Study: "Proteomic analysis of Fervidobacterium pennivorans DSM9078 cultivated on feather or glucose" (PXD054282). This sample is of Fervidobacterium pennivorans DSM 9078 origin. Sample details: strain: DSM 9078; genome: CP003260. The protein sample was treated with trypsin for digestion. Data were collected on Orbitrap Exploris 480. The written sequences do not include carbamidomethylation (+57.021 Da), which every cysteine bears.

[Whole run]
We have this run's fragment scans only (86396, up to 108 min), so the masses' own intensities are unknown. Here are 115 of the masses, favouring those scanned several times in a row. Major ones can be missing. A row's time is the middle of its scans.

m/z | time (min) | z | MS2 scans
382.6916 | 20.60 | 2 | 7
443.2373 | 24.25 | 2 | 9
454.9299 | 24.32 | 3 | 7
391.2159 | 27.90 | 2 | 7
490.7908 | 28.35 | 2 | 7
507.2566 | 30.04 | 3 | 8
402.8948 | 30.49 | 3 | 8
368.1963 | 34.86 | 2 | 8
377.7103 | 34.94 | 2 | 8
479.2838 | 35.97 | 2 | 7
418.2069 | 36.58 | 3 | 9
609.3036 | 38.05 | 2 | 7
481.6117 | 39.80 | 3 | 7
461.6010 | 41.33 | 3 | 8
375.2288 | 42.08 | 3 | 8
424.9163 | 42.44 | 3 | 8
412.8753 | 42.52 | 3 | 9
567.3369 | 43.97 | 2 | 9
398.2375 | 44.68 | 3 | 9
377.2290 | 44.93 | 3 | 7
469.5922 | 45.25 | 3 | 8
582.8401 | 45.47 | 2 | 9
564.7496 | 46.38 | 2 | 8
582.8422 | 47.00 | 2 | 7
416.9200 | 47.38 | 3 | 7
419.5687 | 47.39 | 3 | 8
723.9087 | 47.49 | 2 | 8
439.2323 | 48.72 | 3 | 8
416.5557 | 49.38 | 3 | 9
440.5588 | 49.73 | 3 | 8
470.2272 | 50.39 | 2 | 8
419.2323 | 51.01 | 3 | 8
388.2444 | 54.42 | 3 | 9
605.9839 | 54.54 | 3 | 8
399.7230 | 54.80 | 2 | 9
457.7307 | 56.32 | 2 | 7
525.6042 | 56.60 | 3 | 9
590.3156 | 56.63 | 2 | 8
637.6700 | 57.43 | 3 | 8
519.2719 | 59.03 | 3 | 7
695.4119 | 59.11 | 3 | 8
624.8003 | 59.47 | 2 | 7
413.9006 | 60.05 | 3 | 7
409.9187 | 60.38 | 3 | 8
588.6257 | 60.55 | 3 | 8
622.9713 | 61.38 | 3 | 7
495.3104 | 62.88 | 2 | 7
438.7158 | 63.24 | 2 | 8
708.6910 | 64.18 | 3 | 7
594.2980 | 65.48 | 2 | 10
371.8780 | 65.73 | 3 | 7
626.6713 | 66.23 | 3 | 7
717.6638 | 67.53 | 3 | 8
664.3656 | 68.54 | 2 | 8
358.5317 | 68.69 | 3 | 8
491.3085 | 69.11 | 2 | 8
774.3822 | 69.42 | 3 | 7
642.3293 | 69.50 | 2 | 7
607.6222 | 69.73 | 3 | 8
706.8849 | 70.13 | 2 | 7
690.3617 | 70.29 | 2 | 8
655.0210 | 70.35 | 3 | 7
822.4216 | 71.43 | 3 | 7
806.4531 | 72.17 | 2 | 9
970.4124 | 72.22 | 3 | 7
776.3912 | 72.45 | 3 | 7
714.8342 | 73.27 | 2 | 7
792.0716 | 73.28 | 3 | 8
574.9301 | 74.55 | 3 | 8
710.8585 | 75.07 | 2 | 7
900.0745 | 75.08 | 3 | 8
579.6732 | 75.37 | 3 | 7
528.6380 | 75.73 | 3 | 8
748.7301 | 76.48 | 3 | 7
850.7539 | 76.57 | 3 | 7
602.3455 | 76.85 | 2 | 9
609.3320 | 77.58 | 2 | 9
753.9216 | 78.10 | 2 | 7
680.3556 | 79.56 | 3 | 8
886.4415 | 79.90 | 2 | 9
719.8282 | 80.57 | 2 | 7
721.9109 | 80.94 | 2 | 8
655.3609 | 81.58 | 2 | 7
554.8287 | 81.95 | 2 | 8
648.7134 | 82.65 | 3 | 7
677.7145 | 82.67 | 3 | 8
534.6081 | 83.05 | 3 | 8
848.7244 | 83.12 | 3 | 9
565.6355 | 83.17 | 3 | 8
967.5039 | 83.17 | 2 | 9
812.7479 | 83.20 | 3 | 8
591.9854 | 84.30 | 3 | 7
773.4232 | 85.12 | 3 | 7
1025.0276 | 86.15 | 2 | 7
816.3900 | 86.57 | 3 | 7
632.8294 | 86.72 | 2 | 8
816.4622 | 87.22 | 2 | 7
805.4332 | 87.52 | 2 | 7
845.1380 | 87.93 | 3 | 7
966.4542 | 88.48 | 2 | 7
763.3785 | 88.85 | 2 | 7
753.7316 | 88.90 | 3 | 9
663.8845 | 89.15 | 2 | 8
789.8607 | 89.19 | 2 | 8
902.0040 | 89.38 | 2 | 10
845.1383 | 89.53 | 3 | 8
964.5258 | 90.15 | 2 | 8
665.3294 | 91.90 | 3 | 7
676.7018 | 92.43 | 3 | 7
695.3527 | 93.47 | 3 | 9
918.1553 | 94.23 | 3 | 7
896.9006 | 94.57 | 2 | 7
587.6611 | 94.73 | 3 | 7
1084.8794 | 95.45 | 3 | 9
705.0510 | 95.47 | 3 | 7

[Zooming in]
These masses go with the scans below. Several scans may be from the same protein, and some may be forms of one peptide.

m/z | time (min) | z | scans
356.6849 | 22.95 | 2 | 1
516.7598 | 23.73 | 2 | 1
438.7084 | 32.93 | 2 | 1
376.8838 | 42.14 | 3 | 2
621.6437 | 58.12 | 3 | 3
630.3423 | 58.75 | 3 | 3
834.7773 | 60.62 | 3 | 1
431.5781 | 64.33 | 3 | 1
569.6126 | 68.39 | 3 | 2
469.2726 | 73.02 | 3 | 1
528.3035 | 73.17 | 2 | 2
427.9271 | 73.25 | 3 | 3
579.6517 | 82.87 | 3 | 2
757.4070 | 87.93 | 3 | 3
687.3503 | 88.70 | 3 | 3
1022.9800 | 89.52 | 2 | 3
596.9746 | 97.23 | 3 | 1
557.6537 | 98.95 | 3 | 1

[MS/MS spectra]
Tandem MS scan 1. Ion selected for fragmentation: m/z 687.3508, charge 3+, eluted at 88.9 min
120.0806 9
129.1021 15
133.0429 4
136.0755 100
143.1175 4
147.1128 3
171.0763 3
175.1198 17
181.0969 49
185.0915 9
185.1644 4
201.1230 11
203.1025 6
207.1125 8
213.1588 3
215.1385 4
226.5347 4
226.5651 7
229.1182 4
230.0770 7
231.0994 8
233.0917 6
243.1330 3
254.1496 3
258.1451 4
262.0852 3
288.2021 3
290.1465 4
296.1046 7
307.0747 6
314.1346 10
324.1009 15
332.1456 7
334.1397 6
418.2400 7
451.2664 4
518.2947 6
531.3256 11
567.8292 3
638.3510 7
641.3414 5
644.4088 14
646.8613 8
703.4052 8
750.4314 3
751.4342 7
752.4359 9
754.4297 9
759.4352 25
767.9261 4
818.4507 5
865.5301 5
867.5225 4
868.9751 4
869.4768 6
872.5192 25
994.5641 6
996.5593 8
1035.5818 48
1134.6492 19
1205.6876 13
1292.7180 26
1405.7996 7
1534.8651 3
Ions assigned: 133.0429: imm. C(cam), 136.0755: imm. Y, 175.1198: y1+, 185.0915: int TT-H2O, 201.1230: int LS, 203.1025: int TT, 215.1385: int EL-CO, 229.1182: int LD, 231.0994: int TE, 243.1330: int EL, 258.1451: int SAV, 262.0852: int CT, 290.1465: y2+, 296.1046: a2+, 314.1346: int TTE-H2O, 324.1009: b2+, 332.1456: int TTE, 418.2400: y3+, 518.2947: y8++, 531.3256: y4+, 567.8292: y9++, 638.3510: y11-NH3++, 644.4088: y5+, 646.8613: y11++, 703.4052: y12++, 759.4352: y6+, 767.9261: y13++, 818.4507: y14++, 868.9751: y15++, 869.4768: y15++ isotope, 872.5192: y7+, 1035.5818: y8+, 1134.6492: y9+, 1205.6876: y10+, 1292.7180: y11+, 1405.7996: y12+
Top candidate: YCTTELSAVYLDILKDR
Estimated probability: 99%
Other possibilities: none
Protein: Isoleucine--tRNA ligase (ileS, Q9XDB4)

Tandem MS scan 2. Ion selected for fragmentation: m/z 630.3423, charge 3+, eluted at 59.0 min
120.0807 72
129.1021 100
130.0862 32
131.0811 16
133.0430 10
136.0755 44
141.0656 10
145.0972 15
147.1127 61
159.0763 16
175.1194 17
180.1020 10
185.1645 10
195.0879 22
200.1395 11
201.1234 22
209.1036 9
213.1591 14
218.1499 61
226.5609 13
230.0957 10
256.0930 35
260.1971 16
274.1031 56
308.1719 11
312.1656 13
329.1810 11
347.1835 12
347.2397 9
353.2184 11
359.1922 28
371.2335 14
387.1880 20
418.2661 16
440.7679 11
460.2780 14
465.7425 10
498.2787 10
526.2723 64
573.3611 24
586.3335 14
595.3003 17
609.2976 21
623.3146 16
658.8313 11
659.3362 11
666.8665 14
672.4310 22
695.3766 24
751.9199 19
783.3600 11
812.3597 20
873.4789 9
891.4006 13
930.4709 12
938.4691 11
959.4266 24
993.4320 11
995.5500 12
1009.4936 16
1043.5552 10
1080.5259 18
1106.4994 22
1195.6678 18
Ions assigned: 129.1021: y1-H2O+, 130.0862: y1-NH3+, 131.0811: a2+, 141.0656: b2-H2O+, 147.1127: y1+, 159.0763: b2+, 185.1645: int VI-CO, 195.0879: int GH, 200.1395: y2-H2O+, 201.1234: y2-NH3+, 209.1036: int AH, 213.1591: int VI, 218.1499: y2+, 256.0930: b3-H2O+, 274.1031: b3+, 308.1719: int IGH, 329.1810: y3-H2O+, 359.1922: a4+, 387.1880: b4+, 440.7679: y8++, 460.2780: y4+, 498.2787: y9++, 573.3611: y5+, 609.2976: b12++, 658.8313: b13++, 659.3362: b13++ isotope, 666.8665: y12++, 672.4310: y6+, 695.3766: y13++, 751.9199: y14++, 995.5500: y9+, 1009.4936: b10+, 1080.5259: b11+, 1195.6678: y11+
Top candidate: ASDIIGHSLDAHVIIEAK
Estimated probability: 99%
Other possibilities: none
Protein: Isoleucine--tRNA ligase (ileS, Q9XDB4)

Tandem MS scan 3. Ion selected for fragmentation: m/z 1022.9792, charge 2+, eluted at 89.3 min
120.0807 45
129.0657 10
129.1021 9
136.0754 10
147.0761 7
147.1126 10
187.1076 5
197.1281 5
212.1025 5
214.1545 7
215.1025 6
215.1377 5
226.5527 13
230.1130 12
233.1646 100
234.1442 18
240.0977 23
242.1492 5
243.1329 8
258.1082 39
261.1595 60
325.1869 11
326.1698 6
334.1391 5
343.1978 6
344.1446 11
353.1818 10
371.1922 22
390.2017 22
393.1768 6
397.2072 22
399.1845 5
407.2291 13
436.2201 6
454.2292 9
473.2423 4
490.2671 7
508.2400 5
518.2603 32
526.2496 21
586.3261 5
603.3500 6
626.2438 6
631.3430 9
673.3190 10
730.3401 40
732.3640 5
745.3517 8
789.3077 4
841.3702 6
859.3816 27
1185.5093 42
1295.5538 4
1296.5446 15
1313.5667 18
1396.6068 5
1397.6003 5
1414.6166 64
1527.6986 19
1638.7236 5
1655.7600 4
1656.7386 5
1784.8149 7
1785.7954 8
Ions assigned: 120.0807: imm. F, 129.1021: y1-H2O+, 136.0754: imm. Y, 147.1126: y1+, 197.1281: int IT-H2O, 212.1025: int TQ-H2O, 214.1545: int QI-CO, 215.1377: int IT, 230.1130: int TQ, 233.1646: a2+, 234.1442: y2+, 240.0977: int EQ-H2O, 242.1492: int QI, 243.1329: int IE, 258.1082: int EQ, 261.1595: b2+, 325.1869: int QIT-H2O, 334.1391: int EGF, 343.1978: int QIT, 353.1818: int IEQ-H2O, 371.1922: int IEQ, 390.2017: b3+, 393.1768: int TQY, 397.2072: y3+, 490.2671: a4+, 508.2400: y4-H2O+, 518.2603: b4+, 526.2496: y4+, 603.3500: a5+, 631.3430: b5+, 673.3190: y5+, 730.3401: y6+, 841.3702: y7-H2O+, 859.3816: y7+, 1185.5093: y9+, 1295.5538: y10-H2O+, 1296.5446: y10-NH3+, 1313.5667: y10+, 1396.6068: y11-H2O+, 1397.6003: y11-NH3+, 1414.6166: y11+, 1527.6986: y12+, 1638.7236: y13-NH3+, 1655.7600: y13+, 1784.8149: y14+
Top candidate: FIEQITQYYEGFEYSK
Estimated probability: 99%
Other possibilities: none
Protein: Isoleucine--tRNA ligase (ileS, Q9XDB4)

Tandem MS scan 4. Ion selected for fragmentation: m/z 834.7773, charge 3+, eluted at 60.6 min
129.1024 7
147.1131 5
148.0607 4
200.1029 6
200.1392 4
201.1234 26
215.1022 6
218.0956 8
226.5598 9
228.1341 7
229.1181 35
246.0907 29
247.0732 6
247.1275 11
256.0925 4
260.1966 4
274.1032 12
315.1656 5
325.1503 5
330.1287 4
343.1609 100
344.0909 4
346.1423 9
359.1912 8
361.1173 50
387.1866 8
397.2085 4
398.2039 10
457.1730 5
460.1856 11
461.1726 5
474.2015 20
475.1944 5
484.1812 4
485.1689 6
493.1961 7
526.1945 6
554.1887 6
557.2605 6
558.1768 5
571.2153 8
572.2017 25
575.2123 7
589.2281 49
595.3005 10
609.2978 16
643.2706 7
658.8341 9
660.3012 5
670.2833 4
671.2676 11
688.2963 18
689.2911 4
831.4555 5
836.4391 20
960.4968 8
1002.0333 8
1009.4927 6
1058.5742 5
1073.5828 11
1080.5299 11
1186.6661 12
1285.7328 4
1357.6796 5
Against scan 2, the neutral mass is about 613.30 Da heavier. Shared peaks include that scan's b3+, b4+, b10+, b11+, b12++, b13++ and y1+. Moved by the same mass, divided by the ion's charge: scan 2's y2+ to 831.4555 (y7+ here), y4+ to 1073.5828 (y9+ here), y5+ to 1186.6661 (y10+ here), y6+ to 1285.7328 (y11+ here), y13++ to 1002.0333 (y18++ here).
Ions assigned: 129.1024: y1-H2O+, 147.1131: y1+, 256.0925: b3-H2O+, 260.1966: y2+, 274.1032: b3+, 359.1912: a4+, 387.1866: b4+, 609.2978: b12++, 658.8341: b13++, 831.4555: y7+, 836.4391: b16++, 960.4968: y8+, 1002.0333: y18++, 1009.4927: b10+, 1058.5742: y19++, 1073.5828: y9+, 1080.5299: b11+, 1186.6661: y10+, 1285.7328: y11+
Top candidate: ASDIIGHSLDAHVIIEAKNEELK
Estimated probability: 99%
Other possibilities: none
Protein: Isoleucine--tRNA ligase (ileS, Q9XDB4)

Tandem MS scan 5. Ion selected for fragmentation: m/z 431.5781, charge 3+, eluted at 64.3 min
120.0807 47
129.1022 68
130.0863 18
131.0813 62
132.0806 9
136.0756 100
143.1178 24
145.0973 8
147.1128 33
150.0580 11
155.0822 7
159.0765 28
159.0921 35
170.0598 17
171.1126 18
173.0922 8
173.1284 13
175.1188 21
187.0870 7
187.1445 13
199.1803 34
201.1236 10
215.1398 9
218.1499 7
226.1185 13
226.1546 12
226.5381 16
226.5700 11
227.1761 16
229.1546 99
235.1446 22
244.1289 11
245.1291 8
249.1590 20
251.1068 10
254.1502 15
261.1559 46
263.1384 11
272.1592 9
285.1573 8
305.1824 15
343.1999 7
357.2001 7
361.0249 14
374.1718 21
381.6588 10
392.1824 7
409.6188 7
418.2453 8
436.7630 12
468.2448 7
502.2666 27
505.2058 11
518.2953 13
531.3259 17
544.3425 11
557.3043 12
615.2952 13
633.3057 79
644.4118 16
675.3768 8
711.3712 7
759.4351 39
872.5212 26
Relative to scan 1, the neutral mass is about 767.32 Da lighter. Recurring here: scan 1's y1+, y3+, y4+, y5+, y6+, y7+ and y8++.
Ions assigned: 131.0813: a2+, 136.0756: imm. Y, 159.0765: b2+, 175.1188: y1+, 392.1824: int YLD, 418.2453: y3+, 436.7630: y7++, 518.2953: y8++, 531.3259: y4+, 644.4118: y5+, 759.4351: y6+, 872.5212: y7+
Top candidate: SAVYLDILKDR
Estimated probability: 99%
Other possibilities: none
Protein: Isoleucine--tRNA ligase (ileS, Q9XDB4)

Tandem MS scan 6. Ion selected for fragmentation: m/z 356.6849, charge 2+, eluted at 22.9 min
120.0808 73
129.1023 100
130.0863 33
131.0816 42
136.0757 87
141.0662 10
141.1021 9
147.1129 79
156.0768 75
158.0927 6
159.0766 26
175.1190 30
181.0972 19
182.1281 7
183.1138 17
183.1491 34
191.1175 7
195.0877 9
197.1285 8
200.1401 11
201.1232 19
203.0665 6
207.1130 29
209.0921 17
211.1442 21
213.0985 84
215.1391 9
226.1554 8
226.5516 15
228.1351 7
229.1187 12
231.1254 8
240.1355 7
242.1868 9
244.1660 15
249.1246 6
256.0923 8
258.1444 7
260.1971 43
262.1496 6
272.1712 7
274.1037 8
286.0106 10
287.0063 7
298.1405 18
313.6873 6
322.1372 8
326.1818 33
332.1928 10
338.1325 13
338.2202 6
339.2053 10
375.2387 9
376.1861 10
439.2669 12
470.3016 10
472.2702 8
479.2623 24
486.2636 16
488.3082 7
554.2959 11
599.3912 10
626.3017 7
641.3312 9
Ions assigned: 131.0816: a2+, 141.0662: b2-H2O+, 156.0768: y1+, 159.0766: b2+, 195.0877: y2-H2O+, 213.0985: y2+, 256.0923: b3-H2O+, 274.1037: b3+, 326.1818: y3+, 439.2669: y4+, 554.2959: y5+, 641.3312: y6+
Top candidate: ASDIIGH
Estimated probability: 99%
Other possibilities: none
Protein: Isoleucine--tRNA ligase (ileS, Q9XDB4)

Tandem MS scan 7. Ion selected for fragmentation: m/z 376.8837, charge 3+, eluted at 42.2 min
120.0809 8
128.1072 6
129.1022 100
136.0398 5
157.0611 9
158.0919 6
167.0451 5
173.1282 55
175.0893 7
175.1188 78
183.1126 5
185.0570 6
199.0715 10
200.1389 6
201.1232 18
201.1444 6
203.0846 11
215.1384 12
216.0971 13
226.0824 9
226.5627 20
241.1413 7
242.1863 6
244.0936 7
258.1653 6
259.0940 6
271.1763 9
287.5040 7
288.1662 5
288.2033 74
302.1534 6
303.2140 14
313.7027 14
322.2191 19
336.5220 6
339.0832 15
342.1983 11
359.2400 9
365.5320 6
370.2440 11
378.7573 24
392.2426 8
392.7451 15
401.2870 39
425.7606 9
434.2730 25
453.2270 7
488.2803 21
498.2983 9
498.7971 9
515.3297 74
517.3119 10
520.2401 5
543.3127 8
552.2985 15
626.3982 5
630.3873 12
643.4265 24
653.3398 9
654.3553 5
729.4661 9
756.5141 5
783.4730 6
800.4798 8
Ions assigned: 158.0919: y1-NH3+, 175.1188: y1+, 201.1444: y3++, 216.0971: a2+, 226.0824: b2-H2O+, 242.1863: int LK, 244.0936: b2+, 258.1653: y4++, 259.0940: int EE, 271.1763: y2-NH3+, 288.2033: y2+, 313.7027: y5-NH3++, 322.2191: y5++, 370.2440: y6-NH3++, 378.7573: y6++, 401.2870: y3+, 434.2730: y7-H2O++, 498.2983: y4-NH3+, 498.7971: y8-H2O++, 515.3297: y4+, 626.3982: y5-NH3+, 643.4265: y5+, 756.5141: y6+
Top candidate: NEELKNLLR
Estimated probability: 99%
Other possibilities: none
Protein: Isoleucine--tRNA ligase (ileS, Q9XDB4)

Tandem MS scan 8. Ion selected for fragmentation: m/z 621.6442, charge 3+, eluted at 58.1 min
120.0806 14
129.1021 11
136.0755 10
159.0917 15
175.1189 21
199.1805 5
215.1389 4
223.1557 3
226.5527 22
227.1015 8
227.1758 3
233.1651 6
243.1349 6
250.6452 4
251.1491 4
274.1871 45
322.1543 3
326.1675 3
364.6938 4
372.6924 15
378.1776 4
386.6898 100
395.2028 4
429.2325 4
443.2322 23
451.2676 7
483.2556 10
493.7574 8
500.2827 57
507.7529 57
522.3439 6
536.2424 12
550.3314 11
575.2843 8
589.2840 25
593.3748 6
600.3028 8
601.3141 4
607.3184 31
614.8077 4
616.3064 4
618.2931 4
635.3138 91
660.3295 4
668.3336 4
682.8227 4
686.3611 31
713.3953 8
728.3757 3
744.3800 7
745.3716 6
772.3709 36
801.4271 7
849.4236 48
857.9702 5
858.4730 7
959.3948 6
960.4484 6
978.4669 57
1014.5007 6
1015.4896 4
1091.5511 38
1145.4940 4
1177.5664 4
Ions assigned: 136.0755: imm. Y, 159.0917: imm. W, 175.1189: y1+, 215.1389: int LE-CO, 223.1557: int HL-CO, 227.1015: int PE, 243.1349: int LE, 250.6452: y4++, 251.1491: int HL, 274.1871: y2+, 378.1776: b6-NH3++, 386.6898: b6++, 443.2322: b7++, 483.2556: y4-NH3+, 500.2827: y4+, 507.7529: b8++, 536.2424: b4+, 589.2840: b9++, 607.3184: a5+, 614.8077: y9++, 618.2931: b5-NH3+, 635.3138: b5+, 686.3611: y5+, 744.3800: a6+, 772.3709: b6+, 849.4236: y6+, 960.4484: y7-H2O+, 978.4669: y7+, 1014.5007: b8+, 1091.5511: y8+, 1177.5664: b9+
Top candidate: RYESVHLEYWPEVR
Estimated probability: 99%
Other possibilities: none
Protein: Isoleucine--tRNA ligase (ileS, Q9XDB4)

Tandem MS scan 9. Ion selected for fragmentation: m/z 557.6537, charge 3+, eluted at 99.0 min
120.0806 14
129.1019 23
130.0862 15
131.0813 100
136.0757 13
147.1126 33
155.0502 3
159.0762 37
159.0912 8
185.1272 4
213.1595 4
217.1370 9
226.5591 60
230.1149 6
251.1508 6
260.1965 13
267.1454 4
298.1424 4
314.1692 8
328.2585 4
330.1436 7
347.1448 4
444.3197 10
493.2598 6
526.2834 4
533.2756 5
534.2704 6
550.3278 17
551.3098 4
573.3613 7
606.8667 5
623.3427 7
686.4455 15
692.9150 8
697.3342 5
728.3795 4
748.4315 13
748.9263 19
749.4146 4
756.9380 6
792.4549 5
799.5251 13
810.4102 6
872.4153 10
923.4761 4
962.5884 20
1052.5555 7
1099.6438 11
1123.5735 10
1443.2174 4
Ions assigned: 129.1019: y1-H2O+, 130.0862: y1-NH3+, 131.0813: a2+, 136.0757: imm. Y, 147.1126: y1+, 159.0762: b2+, 185.1272: int AL, 230.1149: int QT, 251.1508: int LH, 260.1965: y2+, 314.1692: int LEA, 444.3197: y4+, 493.2598: b9++, 550.3278: y9++, 573.3613: y5+, 606.8667: y10++, 686.4455: y6+, 692.9150: y12++, 748.4315: y13-NH3++, 748.9263: y13-NH3++ isotope, 756.9380: y13++, 792.4549: y14++, 799.5251: y7+, 872.4153: b8+, 962.5884: y8+, 1099.6438: y9+
Top candidate: SAQTALHYILEALIK
Estimated probability: 99%
Other possibilities: none
Protein: Isoleucine--tRNA ligase (ileS, Q9XDB4)

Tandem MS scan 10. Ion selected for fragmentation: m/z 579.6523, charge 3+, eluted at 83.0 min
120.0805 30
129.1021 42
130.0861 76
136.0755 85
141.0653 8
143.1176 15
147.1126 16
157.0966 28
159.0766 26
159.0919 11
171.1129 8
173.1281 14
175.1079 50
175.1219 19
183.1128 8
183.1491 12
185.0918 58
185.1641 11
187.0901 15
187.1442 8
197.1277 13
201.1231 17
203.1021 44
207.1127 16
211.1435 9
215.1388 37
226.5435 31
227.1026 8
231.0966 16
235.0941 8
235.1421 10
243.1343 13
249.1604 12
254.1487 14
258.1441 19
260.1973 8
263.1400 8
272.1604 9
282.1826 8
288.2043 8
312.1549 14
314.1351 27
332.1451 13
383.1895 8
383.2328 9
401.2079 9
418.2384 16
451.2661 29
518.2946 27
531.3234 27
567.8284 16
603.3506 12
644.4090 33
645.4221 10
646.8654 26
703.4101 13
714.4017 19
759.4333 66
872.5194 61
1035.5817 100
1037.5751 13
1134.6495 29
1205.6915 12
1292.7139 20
Relative to scan 1, this peptide measures about 323.10 Da lighter. Shared peaks include scan 1's y8+, y8++, y9+, y9++, y10+, y11+, y11++ and y12++.
Ions assigned: 136.0755: imm. Y, 141.0653: int SA-H2O, 143.1176: int AV-CO, 159.0766: int SA, 171.1129: int AV, 173.1281: int LS-CO, 175.1079: a2+, 183.1128: int LS-H2O, 185.0918: b2-H2O+, 201.1231: int LS, 203.1021: b2+, 215.1388: int EL-CO, 231.0966: int TE, 235.1421: int VY-CO, 243.1343: int EL, 254.1487: int LSA-H2O, 258.1441: int SAV, 263.1400: int VY, 272.1604: int LSA, 314.1351: b3-H2O+, 332.1451: b3+, 418.2384: y3+, 518.2946: y8++, 531.3234: y4+, 567.8284: y9++, 603.3506: y10++, 644.4090: y5+, 646.8654: y11++, 703.4101: y12++, 759.4333: y6+, 872.5194: y7+, 1035.5817: y8+, 1134.6495: y9+, 1205.6915: y10+, 1292.7139: y11+
Top candidate: TTELSAVYLDILKDR
Estimated probability: 99%
Other possibilities: none
Protein: Isoleucine--tRNA ligase (ileS, Q9XDB4)

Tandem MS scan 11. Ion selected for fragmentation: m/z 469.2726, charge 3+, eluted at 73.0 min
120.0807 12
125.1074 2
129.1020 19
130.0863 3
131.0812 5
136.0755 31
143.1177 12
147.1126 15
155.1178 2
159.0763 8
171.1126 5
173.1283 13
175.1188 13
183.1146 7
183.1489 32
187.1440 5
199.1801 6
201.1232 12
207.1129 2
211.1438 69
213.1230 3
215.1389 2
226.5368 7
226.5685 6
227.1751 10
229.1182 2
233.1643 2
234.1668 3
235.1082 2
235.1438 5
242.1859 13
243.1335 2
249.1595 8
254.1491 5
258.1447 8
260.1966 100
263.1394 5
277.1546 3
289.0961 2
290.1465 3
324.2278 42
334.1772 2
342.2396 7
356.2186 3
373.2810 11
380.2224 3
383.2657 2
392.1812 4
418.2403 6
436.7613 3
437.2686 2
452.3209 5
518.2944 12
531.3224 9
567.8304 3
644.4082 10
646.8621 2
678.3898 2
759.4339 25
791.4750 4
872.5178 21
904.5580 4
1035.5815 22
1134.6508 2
Compared with scan 5, this peptide measures about 113.08 Da heavier. Shared peaks include that scan's y1+, y3+, y4+, y5+, y6+, y7+, y7++ and y8++.
Ions assigned: 136.0755: imm. Y, 173.1283: a2+, 175.1188: y1+, 183.1146: b2-H2O+, 201.1232: b2+, 254.1491: b3-H2O+, 258.1447: int SAV, 290.1465: y2+, 334.1772: int AVY, 380.2224: y6++, 392.1812: int YLD, 418.2403: y3+, 436.7613: y7++, 518.2944: y8++, 531.3224: y4+, 567.8304: y9++, 644.4082: y5+, 646.8621: y11++, 759.4339: y6+, 872.5178: y7+, 1035.5815: y8+, 1134.6508: y9+
Top candidate: LSAVYLDILKDR
Estimated probability: 99%
Other possibilities: none
Protein: Isoleucine--tRNA ligase (ileS, Q9XDB4)

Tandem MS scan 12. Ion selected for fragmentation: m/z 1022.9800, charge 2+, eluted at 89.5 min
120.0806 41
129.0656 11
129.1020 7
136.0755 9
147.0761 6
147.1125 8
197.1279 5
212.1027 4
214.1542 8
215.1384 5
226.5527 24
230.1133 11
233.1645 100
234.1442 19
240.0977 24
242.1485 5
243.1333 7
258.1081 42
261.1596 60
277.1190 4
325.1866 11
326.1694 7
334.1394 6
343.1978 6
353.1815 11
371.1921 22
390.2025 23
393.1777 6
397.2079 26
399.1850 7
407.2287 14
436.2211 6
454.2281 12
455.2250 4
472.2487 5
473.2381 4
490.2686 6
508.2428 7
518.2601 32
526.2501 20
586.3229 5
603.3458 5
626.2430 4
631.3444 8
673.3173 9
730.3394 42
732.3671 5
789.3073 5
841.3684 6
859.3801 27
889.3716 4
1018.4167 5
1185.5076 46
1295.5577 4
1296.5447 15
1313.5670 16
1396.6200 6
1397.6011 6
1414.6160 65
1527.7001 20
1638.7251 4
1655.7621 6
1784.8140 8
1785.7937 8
The same precursor as scan 3 and at about the same time. Shared peaks include that scan's y6+, y7+, y9+, y10+, y11+, y12+, y13+ and y14+.
Ions assigned: 120.0806: imm. F, 129.1020: y1-H2O+, 136.0755: imm. Y, 147.1125: y1+, 197.1279: int IT-H2O, 212.1027: int TQ-H2O, 214.1542: int QI-CO, 215.1384: int IT, 230.1133: int TQ, 233.1645: a2+, 234.1442: y2+, 240.0977: int EQ-H2O, 242.1485: int QI, 243.1333: int IE, 258.1081: int EQ, 261.1596: b2+, 277.1190: int FE, 325.1866: int QIT-H2O, 334.1394: int EGF, 343.1978: int QIT, 353.1815: int IEQ-H2O, 371.1921: int IEQ, 390.2025: b3+, 393.1777: int TQY, 397.2079: y3+, 490.2686: a4+, 508.2428: y4-H2O+, 518.2601: b4+, 526.2501: y4+, 603.3458: a5+, 631.3444: b5+, 673.3173: y5+, 730.3394: y6+, 841.3684: y7-H2O+, 859.3801: y7+, 1185.5076: y9+, 1295.5577: y10-H2O+, 1296.5447: y10-NH3+, 1313.5670: y10+, 1414.6160: y11+, 1527.7001: y12+, 1638.7251: y13-NH3+, 1655.7621: y13+, 1784.8140: y14+
Top candidate: FIEQITQYYEGFEYSK
Estimated probability: 99%
Other possibilities: none
Protein: Isoleucine--tRNA ligase (ileS, Q9XDB4)

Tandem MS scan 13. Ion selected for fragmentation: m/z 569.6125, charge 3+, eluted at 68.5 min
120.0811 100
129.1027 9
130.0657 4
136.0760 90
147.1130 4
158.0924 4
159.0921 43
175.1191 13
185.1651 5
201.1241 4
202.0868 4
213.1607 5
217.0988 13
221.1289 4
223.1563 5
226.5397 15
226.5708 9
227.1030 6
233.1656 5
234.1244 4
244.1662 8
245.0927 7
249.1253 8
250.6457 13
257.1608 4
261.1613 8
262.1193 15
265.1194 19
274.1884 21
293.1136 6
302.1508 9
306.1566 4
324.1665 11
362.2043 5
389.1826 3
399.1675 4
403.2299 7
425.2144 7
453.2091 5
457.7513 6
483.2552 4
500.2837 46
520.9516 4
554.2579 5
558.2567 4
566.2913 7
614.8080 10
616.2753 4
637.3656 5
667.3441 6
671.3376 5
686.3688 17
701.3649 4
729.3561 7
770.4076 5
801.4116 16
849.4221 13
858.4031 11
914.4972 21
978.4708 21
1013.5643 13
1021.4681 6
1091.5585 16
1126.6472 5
Relative to scan 8, this peptide measures about 156.10 Da lighter. Recurring here: that scan's y2+, y4+, y4++, y5+, y6+, y7+, y8+ and y9++. Moved by the same mass: scan 8's b6+ to 616.2753 (b5+ here), b8+ to 858.4031 (b7+ here), b9+ to 1021.4681 (b8+ here).
Ions assigned: 136.0760: imm. Y, 158.0924: y1-NH3+, 159.0921: imm. W, 175.1191: y1+, 227.1030: int PE, 250.6457: y4++, 257.1608: y2-NH3+, 265.1194: a2+, 274.1884: y2+, 293.1136: b2+, 306.1566: int SVH-H2O, 324.1665: int SVH, 403.2299: y3+, 425.2144: y6++, 453.2091: int ESVH, 483.2552: y4-NH3+, 500.2837: y4+, 614.8080: y9++, 616.2753: b5+, 686.3688: y5+, 701.3649: a6+, 729.3561: b6+, 849.4221: y6+, 858.4031: b7+, 978.4708: y7+, 1021.4681: b8+, 1091.5585: y8+
Top candidate: YESVHLEYWPEVR
Estimated probability: 99%
Other possibilities: none
Protein: Isoleucine--tRNA ligase (ileS, Q9XDB4)
Likely also present: FNATFLVIDADKQPK (3+, m/z 569.64): 147.1130: y1+, 244.1662: y2+, 262.1193: b2+, 801.4116: y7+, 914.4972: y8+, 1013.5643: y9+, 1126.6472: y10+

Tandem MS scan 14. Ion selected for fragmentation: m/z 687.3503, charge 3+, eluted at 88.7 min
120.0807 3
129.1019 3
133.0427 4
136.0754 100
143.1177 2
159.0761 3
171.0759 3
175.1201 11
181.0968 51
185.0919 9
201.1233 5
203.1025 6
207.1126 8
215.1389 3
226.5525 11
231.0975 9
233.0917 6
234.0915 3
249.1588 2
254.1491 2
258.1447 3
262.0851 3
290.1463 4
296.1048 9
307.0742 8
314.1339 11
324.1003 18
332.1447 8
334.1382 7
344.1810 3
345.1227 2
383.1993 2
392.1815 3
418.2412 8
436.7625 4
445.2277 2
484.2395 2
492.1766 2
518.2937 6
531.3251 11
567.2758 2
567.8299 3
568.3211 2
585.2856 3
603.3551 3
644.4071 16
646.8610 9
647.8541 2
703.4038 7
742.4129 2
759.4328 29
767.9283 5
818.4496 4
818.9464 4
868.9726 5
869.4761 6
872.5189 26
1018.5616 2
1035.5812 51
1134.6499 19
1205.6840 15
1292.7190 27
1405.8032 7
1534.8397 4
The same precursor as scan 1 and at about the same time. Shared peaks include that scan's y10+, y11+, y11++, y12+, y12++, y13++, y14++ and y15++.
Ions assigned: 133.0427: imm. C(cam), 136.0754: imm. Y, 159.0761: int SA, 175.1201: y1+, 185.0919: int TT-H2O, 201.1233: int LS, 203.1025: int TT, 231.0975: int TE, 234.0915: int CT-CO, 258.1447: int SAV, 262.0851: int CT, 290.1463: y2+, 296.1048: a2+, 314.1339: int TTE-H2O, 324.1003: b2+, 332.1447: int TTE, 344.1810: int TEL, 392.1815: int YLD, 418.2412: y3+, 436.7625: y7++, 445.2277: int TTEL, 492.1766: int CTTE, 518.2937: y8++, 531.3251: y4+, 567.8299: y9++, 644.4071: y5+, 646.8610: y11++, 703.4038: y12++, 742.4129: y6-NH3+, 759.4328: y6+, 767.9283: y13++, 818.4496: y14++, 818.9464: y14++ isotope, 868.9726: y15++, 869.4761: y15++ isotope, 872.5189: y7+, 1018.5616: y8-NH3+, 1035.5812: y8+, 1134.6499: y9+, 1205.6840: y10+, 1292.7190: y11+, 1405.8032: y12+, 1534.8397: y13+
Top candidate: YCTTELSAVYLDILKDR
Estimated probability: 99%
Other possibilities: none
Protein: Isoleucine--tRNA ligase (ileS, Q9XDB4)

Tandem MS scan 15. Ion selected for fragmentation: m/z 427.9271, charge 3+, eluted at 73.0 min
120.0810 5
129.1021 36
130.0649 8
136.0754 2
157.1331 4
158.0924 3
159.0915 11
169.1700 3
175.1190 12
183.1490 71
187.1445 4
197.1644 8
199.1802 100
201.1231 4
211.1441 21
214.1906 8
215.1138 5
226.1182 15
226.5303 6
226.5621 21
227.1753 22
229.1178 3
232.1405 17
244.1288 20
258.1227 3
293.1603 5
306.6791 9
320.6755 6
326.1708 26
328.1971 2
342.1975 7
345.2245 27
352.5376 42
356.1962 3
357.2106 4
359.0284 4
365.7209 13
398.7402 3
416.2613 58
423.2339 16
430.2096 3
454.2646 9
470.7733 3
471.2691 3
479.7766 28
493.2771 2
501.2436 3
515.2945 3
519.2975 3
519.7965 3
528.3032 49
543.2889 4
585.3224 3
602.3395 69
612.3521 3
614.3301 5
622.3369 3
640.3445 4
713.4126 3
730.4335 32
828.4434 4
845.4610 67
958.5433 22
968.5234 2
Ions assigned: 158.0924: y1-NH3+, 159.0915: imm. W, 175.1190: y1+, 183.1490: int LP-CO, 199.1802: a2+, 201.1231: int LD-CO, 211.1441: int LP, 215.1138: y2-NH3+, 227.1753: b2+, 229.1178: int LD, 232.1405: y2+, 244.1288: int DK, 258.1227: int WA, 293.1603: y5-NH3++, 326.1708: int PLD, 328.1971: y3-NH3+, 345.2245: y3+, 352.5376: y9+++, 357.2106: y6-NH3++, 365.7209: y6++, 416.2613: y4+, 423.2339: y7++, 430.2096: int DKW, 454.2646: int PLDK, 470.7733: y8-H2O++, 479.7766: y8++, 501.2436: int DKWA, 519.2975: y9-H2O++, 519.7965: y9-H2O++ isotope, 528.3032: y9++, 543.2889: int LDKW, 602.3395: y5+, 640.3445: int PLDKW, 713.4126: y6-NH3+, 730.4335: y6+, 828.4434: y7-NH3+, 845.4610: y7+, 958.5433: y8+
Top candidate: LLPLDKWALGR
Estimated probability: 99%
Other possibilities: none
Protein: Isoleucine--tRNA ligase (ileS, Q9XDB4)

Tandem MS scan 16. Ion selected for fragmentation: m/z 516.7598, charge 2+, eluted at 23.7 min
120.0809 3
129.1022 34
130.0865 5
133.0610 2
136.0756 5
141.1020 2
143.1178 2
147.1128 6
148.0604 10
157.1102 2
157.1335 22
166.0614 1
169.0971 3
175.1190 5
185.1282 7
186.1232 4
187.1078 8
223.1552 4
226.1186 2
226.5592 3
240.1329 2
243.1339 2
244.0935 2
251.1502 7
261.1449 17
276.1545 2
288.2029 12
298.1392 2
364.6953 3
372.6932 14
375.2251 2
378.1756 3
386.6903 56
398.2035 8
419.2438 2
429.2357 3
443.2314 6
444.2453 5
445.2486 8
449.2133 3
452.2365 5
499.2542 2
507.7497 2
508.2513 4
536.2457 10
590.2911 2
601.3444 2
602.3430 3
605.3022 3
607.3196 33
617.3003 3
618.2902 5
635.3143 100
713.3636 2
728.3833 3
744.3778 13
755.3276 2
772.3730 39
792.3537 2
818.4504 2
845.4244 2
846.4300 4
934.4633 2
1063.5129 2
Relative to scan 8, this peptide measures about 830.41 Da lighter. Recurring here: scan 8's b4+, b5+, b6+, b6++ and b7++. Shifted by that mass: that scan's y7+ to 148.0604 (y1+ here), y8+ to 261.1449 (y2+ here).
Ions assigned: 136.0756: imm. Y, 148.0604: y1+, 169.0971: int SV-H2O, 187.1078: int SV, 223.1552: int HL-CO, 240.1329: y4-H2O++, 243.1339: y2-H2O+, 251.1502: int HL, 261.1449: y2+, 378.1756: b6-NH3++, 386.6903: b6++, 398.2035: y3+, 443.2314: b7++, 449.2133: b3+, 507.7497: parent-H2O++, 508.2513: a4+, 536.2457: b4+, 607.3196: a5+, 617.3003: b5-H2O+, 618.2902: b5-NH3+, 635.3143: b5+, 744.3778: a6+, 772.3730: b6+
Top candidate: RYESVHLE
Estimated probability: 98%
Other possibilities: none
Protein: Isoleucine--tRNA ligase (ileS, Q9XDB4)

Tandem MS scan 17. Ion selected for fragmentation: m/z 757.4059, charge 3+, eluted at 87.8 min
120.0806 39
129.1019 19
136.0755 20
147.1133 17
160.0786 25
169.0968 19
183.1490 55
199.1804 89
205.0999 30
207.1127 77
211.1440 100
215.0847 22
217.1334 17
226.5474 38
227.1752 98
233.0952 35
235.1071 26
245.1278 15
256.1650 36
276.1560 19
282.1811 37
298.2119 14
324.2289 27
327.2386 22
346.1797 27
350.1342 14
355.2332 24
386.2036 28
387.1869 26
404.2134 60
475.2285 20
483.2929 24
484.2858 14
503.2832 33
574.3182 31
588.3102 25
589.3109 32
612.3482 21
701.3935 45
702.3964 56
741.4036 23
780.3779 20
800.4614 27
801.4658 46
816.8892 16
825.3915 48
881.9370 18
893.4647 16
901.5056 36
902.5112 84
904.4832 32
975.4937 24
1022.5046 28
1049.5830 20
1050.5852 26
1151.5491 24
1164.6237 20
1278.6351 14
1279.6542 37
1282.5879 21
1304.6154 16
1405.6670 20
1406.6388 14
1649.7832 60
Ions assigned: 120.0806: imm. F, 129.1019: y1-H2O+, 136.0755: imm. Y, 147.1133: y1+, 199.1804: a2+, 227.1752: b2+, 282.1811: int LAP, 298.2119: b3+, 324.2289: int PII, 484.2858: y4+, 741.4036: y6+, 816.8892: y14-NH3++, 825.3915: y14++, 881.9370: y15++, 975.4937: y8+, 1022.5046: y18++, 1304.6154: y11+, 1405.6670: y12+, 1649.7832: y14+
Top candidate: ILAPIIPFTAEEAYQESHLK
Estimated probability: 98%
Other possibilities: none
Protein: Isoleucine--tRNA ligase (ileS, Q9XDB4)
Likely also present: SFDNFTVLLENGR (2+, m/z 756.38): 235.1071: b2+, 350.1342: b3+, 475.2285: y4+, 588.3102: y5+, 701.3935: y6+, 800.4614: y7+, 901.5056: y8+

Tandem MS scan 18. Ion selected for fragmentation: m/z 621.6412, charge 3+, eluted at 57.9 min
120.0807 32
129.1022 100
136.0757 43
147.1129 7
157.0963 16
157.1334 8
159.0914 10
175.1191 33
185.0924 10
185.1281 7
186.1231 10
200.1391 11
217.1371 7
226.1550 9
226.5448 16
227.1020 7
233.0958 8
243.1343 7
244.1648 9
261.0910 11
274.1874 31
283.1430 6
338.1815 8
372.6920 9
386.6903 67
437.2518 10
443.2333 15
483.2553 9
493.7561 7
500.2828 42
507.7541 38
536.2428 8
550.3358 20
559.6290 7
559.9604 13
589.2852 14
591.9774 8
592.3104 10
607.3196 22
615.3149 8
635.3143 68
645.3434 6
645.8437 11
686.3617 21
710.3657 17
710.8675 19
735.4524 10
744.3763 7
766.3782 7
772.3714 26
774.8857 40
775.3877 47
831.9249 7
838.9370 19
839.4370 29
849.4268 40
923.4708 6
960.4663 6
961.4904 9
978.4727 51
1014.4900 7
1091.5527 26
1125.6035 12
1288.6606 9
The same precursor as scan 8 and at about the same time. The peaks in common include that scan's b9++, y1+, y2+, y4+, y5+, y6+, y7+ and y8+.
Ions assigned: 136.0757: imm. Y, 159.0914: imm. W, 175.1191: y1+, 227.1020: int PE, 243.1343: int LE, 274.1874: y2+, 386.6903: b6++, 443.2333: b7++, 483.2553: y4-NH3+, 500.2828: y4+, 507.7541: b8++, 536.2428: b4+, 589.2852: b9++, 607.3196: a5+, 635.3143: b5+, 686.3617: y5+, 744.3763: a6+, 772.3714: b6+, 849.4268: y6+, 960.4663: y7-H2O+, 978.4727: y7+, 1091.5527: y8+
Top candidate: RYESVHLEYWPEVR
Estimated probability: 99%
Other possibilities: none
Protein: Isoleucine--tRNA ligase (ileS, Q9XDB4)
Likely also present: KAIMEYFENGKLVYR (3+, m/z 620.99): 200.1391: b2+, 338.1815: y2+, 437.2518: y3+, 550.3358: y4+, 735.4524: y6+, 1125.6035: y9+, 1288.6606: y10+

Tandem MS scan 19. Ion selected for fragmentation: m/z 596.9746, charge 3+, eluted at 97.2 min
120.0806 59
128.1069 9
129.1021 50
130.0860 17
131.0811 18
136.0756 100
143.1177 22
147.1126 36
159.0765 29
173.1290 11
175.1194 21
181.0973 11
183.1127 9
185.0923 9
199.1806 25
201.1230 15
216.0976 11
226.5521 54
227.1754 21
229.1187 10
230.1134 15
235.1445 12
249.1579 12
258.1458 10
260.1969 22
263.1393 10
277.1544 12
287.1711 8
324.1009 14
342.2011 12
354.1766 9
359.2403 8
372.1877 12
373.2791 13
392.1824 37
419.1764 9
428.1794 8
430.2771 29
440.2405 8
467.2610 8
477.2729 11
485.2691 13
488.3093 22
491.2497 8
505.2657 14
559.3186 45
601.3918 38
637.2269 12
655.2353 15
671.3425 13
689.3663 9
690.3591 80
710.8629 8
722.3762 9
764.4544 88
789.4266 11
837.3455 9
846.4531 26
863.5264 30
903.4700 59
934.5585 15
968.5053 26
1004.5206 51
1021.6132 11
Against scan 14, this peptide measures about 271.13 Da lighter. The peaks in common include scan 14's b2+. Shifted by that mass: that scan's y3+ to 147.1126 (y1+ here), y4+ to 260.1969 (y2+ here), y5+ to 373.2791 (y3+ here), y6+ to 488.3093 (y4+ here), y7+ to 601.3918 (y5+ here).
Ions assigned: 129.1021: y1-H2O+, 130.0860: y1-NH3+, 136.0756: imm. Y, 147.1126: y1+, 258.1458: int SAV, 260.1969: y2+, 324.1009: b2+, 342.2011: int LDI, 373.2791: y3+, 392.1824: int YLD, 488.3093: y4+, 491.2497: int VYLD, 505.2657: int YLDI, 601.3918: y5+, 637.2269: b5-H2O+, 655.2353: b5+, 764.4544: y6+, 837.3455: b7-H2O+, 863.5264: y7+, 934.5585: y8+
Top candidate: YCTTELSAVYLDILK
Estimated probability: 99%
Other possibilities: none
Protein: Isoleucine--tRNA ligase (ileS, Q9XDB4)

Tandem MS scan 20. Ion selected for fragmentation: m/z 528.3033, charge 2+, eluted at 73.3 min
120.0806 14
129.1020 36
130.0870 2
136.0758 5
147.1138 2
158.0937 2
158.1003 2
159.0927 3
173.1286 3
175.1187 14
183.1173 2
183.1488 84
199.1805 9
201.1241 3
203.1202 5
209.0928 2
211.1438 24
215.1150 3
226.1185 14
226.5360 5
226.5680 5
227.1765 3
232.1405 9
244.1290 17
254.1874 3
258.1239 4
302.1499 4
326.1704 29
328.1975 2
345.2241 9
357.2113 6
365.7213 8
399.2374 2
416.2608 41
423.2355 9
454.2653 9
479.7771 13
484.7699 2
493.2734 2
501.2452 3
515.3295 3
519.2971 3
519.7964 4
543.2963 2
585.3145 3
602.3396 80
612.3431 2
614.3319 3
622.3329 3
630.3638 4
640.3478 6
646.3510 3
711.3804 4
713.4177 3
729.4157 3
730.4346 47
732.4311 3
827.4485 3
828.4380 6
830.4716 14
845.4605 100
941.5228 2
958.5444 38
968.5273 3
Compared with scan 15, this peptide measures about 226.17 Da lighter. The peaks in common include that scan's y4+, y5+, y6+, y6++, y7+, y7++, y8+ and y8++.
Ions assigned: 158.0937: y1-NH3+, 159.0927: imm. W, 175.1187: y1+, 183.1488: a2+, 211.1438: b2+, 215.1150: y2-NH3+, 232.1405: y2+, 244.1290: int DK, 258.1239: int WA, 326.1704: b3+, 328.1975: y3-NH3+, 345.2241: y3+, 357.2113: y6-NH3++, 365.7213: y6++, 399.2374: y4-NH3+, 416.2608: y4+, 423.2355: y7++, 454.2653: b4+, 479.7771: y8++, 501.2452: int DKWA, 519.2971: parent-H2O++, 519.7964: parent-H2O++ isotope, 585.3145: y5-NH3+, 602.3396: y5+, 622.3329: b5-H2O+, 640.3478: b5+, 711.3804: b6+, 730.4346: y6+, 827.4485: y7-H2O+, 828.4380: y7-NH3+, 845.4605: y7+, 941.5228: y8-NH3+, 958.5444: y8+
Top candidate: PLDKWALGR
Estimated probability: 99%
Other possibilities: none
Protein: Isoleucine--tRNA ligase (ileS, Q9XDB4)

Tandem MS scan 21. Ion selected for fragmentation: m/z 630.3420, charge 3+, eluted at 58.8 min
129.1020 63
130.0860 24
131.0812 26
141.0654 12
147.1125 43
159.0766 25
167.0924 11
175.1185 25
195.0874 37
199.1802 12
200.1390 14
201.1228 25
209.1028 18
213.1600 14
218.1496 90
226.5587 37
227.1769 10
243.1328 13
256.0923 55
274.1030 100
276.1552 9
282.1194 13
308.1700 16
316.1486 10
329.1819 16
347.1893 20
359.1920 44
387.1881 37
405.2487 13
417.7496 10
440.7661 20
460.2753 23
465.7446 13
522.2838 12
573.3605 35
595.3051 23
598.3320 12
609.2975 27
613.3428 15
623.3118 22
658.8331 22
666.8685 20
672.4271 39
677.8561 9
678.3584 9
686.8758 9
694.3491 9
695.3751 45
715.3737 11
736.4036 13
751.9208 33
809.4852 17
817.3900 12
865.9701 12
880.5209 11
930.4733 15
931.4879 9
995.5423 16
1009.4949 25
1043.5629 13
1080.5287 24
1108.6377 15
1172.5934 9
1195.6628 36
The same precursor as scan 2 and at about the same time. Shared peaks include scan 2's y5+, y6+, y8++, y9+, y11+, y12++, y13++ and y14++.
Ions assigned: 129.1020: y1-H2O+, 130.0860: y1-NH3+, 131.0812: a2+, 141.0654: b2-H2O+, 147.1125: y1+, 159.0766: b2+, 167.0924: int GH-CO, 195.0874: int GH, 199.1802: int II-CO, 200.1390: y2-H2O+, 201.1228: y2-NH3+, 209.1028: int AH, 213.1600: int VI, 218.1496: y2+, 227.1769: int II, 243.1328: int IE, 256.0923: b3-H2O+, 274.1030: b3+, 282.1194: int GHS, 308.1700: int IGH, 316.1486: int SDI, 329.1819: y3-H2O+, 347.1893: y3+, 359.1920: a4+, 387.1881: b4+, 405.2487: y7++, 440.7661: y8++, 460.2753: y4+, 573.3605: y5+, 598.3320: y11++, 609.2975: b12++, 658.8331: b13++, 666.8685: y12++, 672.4271: y6+, 694.3491: b7+, 695.3751: y13++, 715.3737: b14++, 751.9208: y14++, 809.4852: y7+, 865.9701: y16++, 880.5209: y8+, 995.5423: y9+, 1009.4949: b10+, 1080.5287: b11+, 1108.6377: y10+, 1195.6628: y11+
Top candidate: ASDIIGHSLDAHVIIEAK
Estimated probability: 99%
Other possibilities: none
Protein: Isoleucine--tRNA ligase (ileS, Q9XDB4)

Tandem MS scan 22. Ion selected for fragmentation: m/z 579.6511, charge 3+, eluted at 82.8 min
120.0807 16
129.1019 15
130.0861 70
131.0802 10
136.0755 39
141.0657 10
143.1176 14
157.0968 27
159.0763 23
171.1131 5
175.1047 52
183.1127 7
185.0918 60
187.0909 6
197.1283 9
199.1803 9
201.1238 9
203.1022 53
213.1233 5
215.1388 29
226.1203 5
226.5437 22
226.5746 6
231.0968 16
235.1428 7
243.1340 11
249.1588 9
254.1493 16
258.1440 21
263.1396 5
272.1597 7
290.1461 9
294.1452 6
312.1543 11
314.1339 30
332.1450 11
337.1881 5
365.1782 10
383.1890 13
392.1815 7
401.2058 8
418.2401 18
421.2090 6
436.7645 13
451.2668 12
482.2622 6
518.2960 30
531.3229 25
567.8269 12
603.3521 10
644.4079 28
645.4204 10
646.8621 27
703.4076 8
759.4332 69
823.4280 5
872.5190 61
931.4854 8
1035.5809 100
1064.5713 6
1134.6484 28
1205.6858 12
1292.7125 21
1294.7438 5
The same precursor as scan 10 and at about the same time. The peaks in common include scan 10's y8++, y9+, y9++, y10+, y10++, y11+, y11++ and y12++.
Ions assigned: 131.0802: int SA-CO, 136.0755: imm. Y, 141.0657: int SA-H2O, 143.1176: int AV-CO, 159.0763: int SA, 171.1131: int AV, 175.1047: a2+, 183.1127: int LS-H2O, 185.0918: b2-H2O+, 201.1238: int LS, 203.1022: b2+, 215.1388: int EL-CO, 231.0968: int TE, 235.1428: int VY-CO, 243.1340: int EL, 254.1493: int LSA-H2O, 258.1440: int SAV, 263.1396: int VY, 272.1597: int LSA, 290.1461: y2+, 314.1339: b3-H2O+, 332.1450: b3+, 392.1815: int YLD, 418.2401: y3+, 421.2090: int SAVY, 436.7645: y7++, 518.2960: y8++, 531.3229: y4+, 567.8269: y9++, 603.3521: y10++, 644.4079: y5+, 646.8621: y11++, 703.4076: y12++, 759.4332: y6+, 872.5190: y7+, 1035.5809: y8+, 1134.6484: y9+, 1205.6858: y10+, 1292.7125: y11+
Top candidate: TTELSAVYLDILKDR
Estimated probability: 99%
Other possibilities: none
Protein: Isoleucine--tRNA ligase (ileS, Q9XDB4)

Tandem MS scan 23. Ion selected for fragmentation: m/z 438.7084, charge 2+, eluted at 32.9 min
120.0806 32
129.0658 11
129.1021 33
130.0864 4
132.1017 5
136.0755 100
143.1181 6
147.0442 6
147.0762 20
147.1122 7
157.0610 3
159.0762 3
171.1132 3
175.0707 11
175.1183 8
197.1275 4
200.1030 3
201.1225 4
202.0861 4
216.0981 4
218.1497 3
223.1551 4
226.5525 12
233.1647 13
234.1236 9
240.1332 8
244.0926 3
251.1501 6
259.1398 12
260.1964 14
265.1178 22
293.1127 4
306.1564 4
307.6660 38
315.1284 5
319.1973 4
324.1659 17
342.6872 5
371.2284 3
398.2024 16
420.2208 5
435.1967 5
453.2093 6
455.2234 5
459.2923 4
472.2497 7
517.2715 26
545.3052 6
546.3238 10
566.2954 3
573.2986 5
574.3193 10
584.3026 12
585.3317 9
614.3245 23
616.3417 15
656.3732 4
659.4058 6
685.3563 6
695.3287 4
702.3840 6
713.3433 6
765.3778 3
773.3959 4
Ions assigned: none made
Top candidate: no reliable match

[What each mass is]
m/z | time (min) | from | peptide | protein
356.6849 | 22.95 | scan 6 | ASDIIGH | ileS
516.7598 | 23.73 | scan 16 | RYESVHLE | ileS
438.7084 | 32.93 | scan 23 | unassigned | -
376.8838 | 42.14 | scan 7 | NEELKNLLR | ileS
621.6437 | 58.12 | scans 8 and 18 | RYESVHLEYWPEVR | ileS
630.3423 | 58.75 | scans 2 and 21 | ASDIIGHSLDAHVIIEAK | ileS
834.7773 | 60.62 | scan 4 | ASDIIGHSLDAHVIIEAKNEELK | ileS
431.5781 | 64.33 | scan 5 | SAVYLDILKDR | ileS
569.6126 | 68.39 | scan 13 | YESVHLEYWPEVR | ileS
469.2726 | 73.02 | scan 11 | LSAVYLDILKDR | ileS
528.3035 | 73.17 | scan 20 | PLDKWALGR | ileS
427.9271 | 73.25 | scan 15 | LLPLDKWALGR | ileS
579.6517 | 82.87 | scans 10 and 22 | TTELSAVYLDILKDR | ileS
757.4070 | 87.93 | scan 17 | ILAPIIPFTAEEAYQESHLK | ileS
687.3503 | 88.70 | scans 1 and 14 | YCTTELSAVYLDILKDR | ileS
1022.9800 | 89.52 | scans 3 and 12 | FIEQITQYYEGFEYSK | ileS
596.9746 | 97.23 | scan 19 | YCTTELSAVYLDILK | ileS
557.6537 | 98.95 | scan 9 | SAQTALHYILEALIK | ileS

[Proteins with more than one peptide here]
- Scans 1, 2, 3, 4, 5, 6, 7, 8, 9, 10, 11, 12, 13, 14, 15, 16, 17, 18, 19, 20, 21 and 22: 17 peptides of Isoleucine--tRNA ligase (ileS, Q9XDB4). These scans cover residues 668-678, 682-697, 705-721, 734-782 and 813-839 of its 912 residues.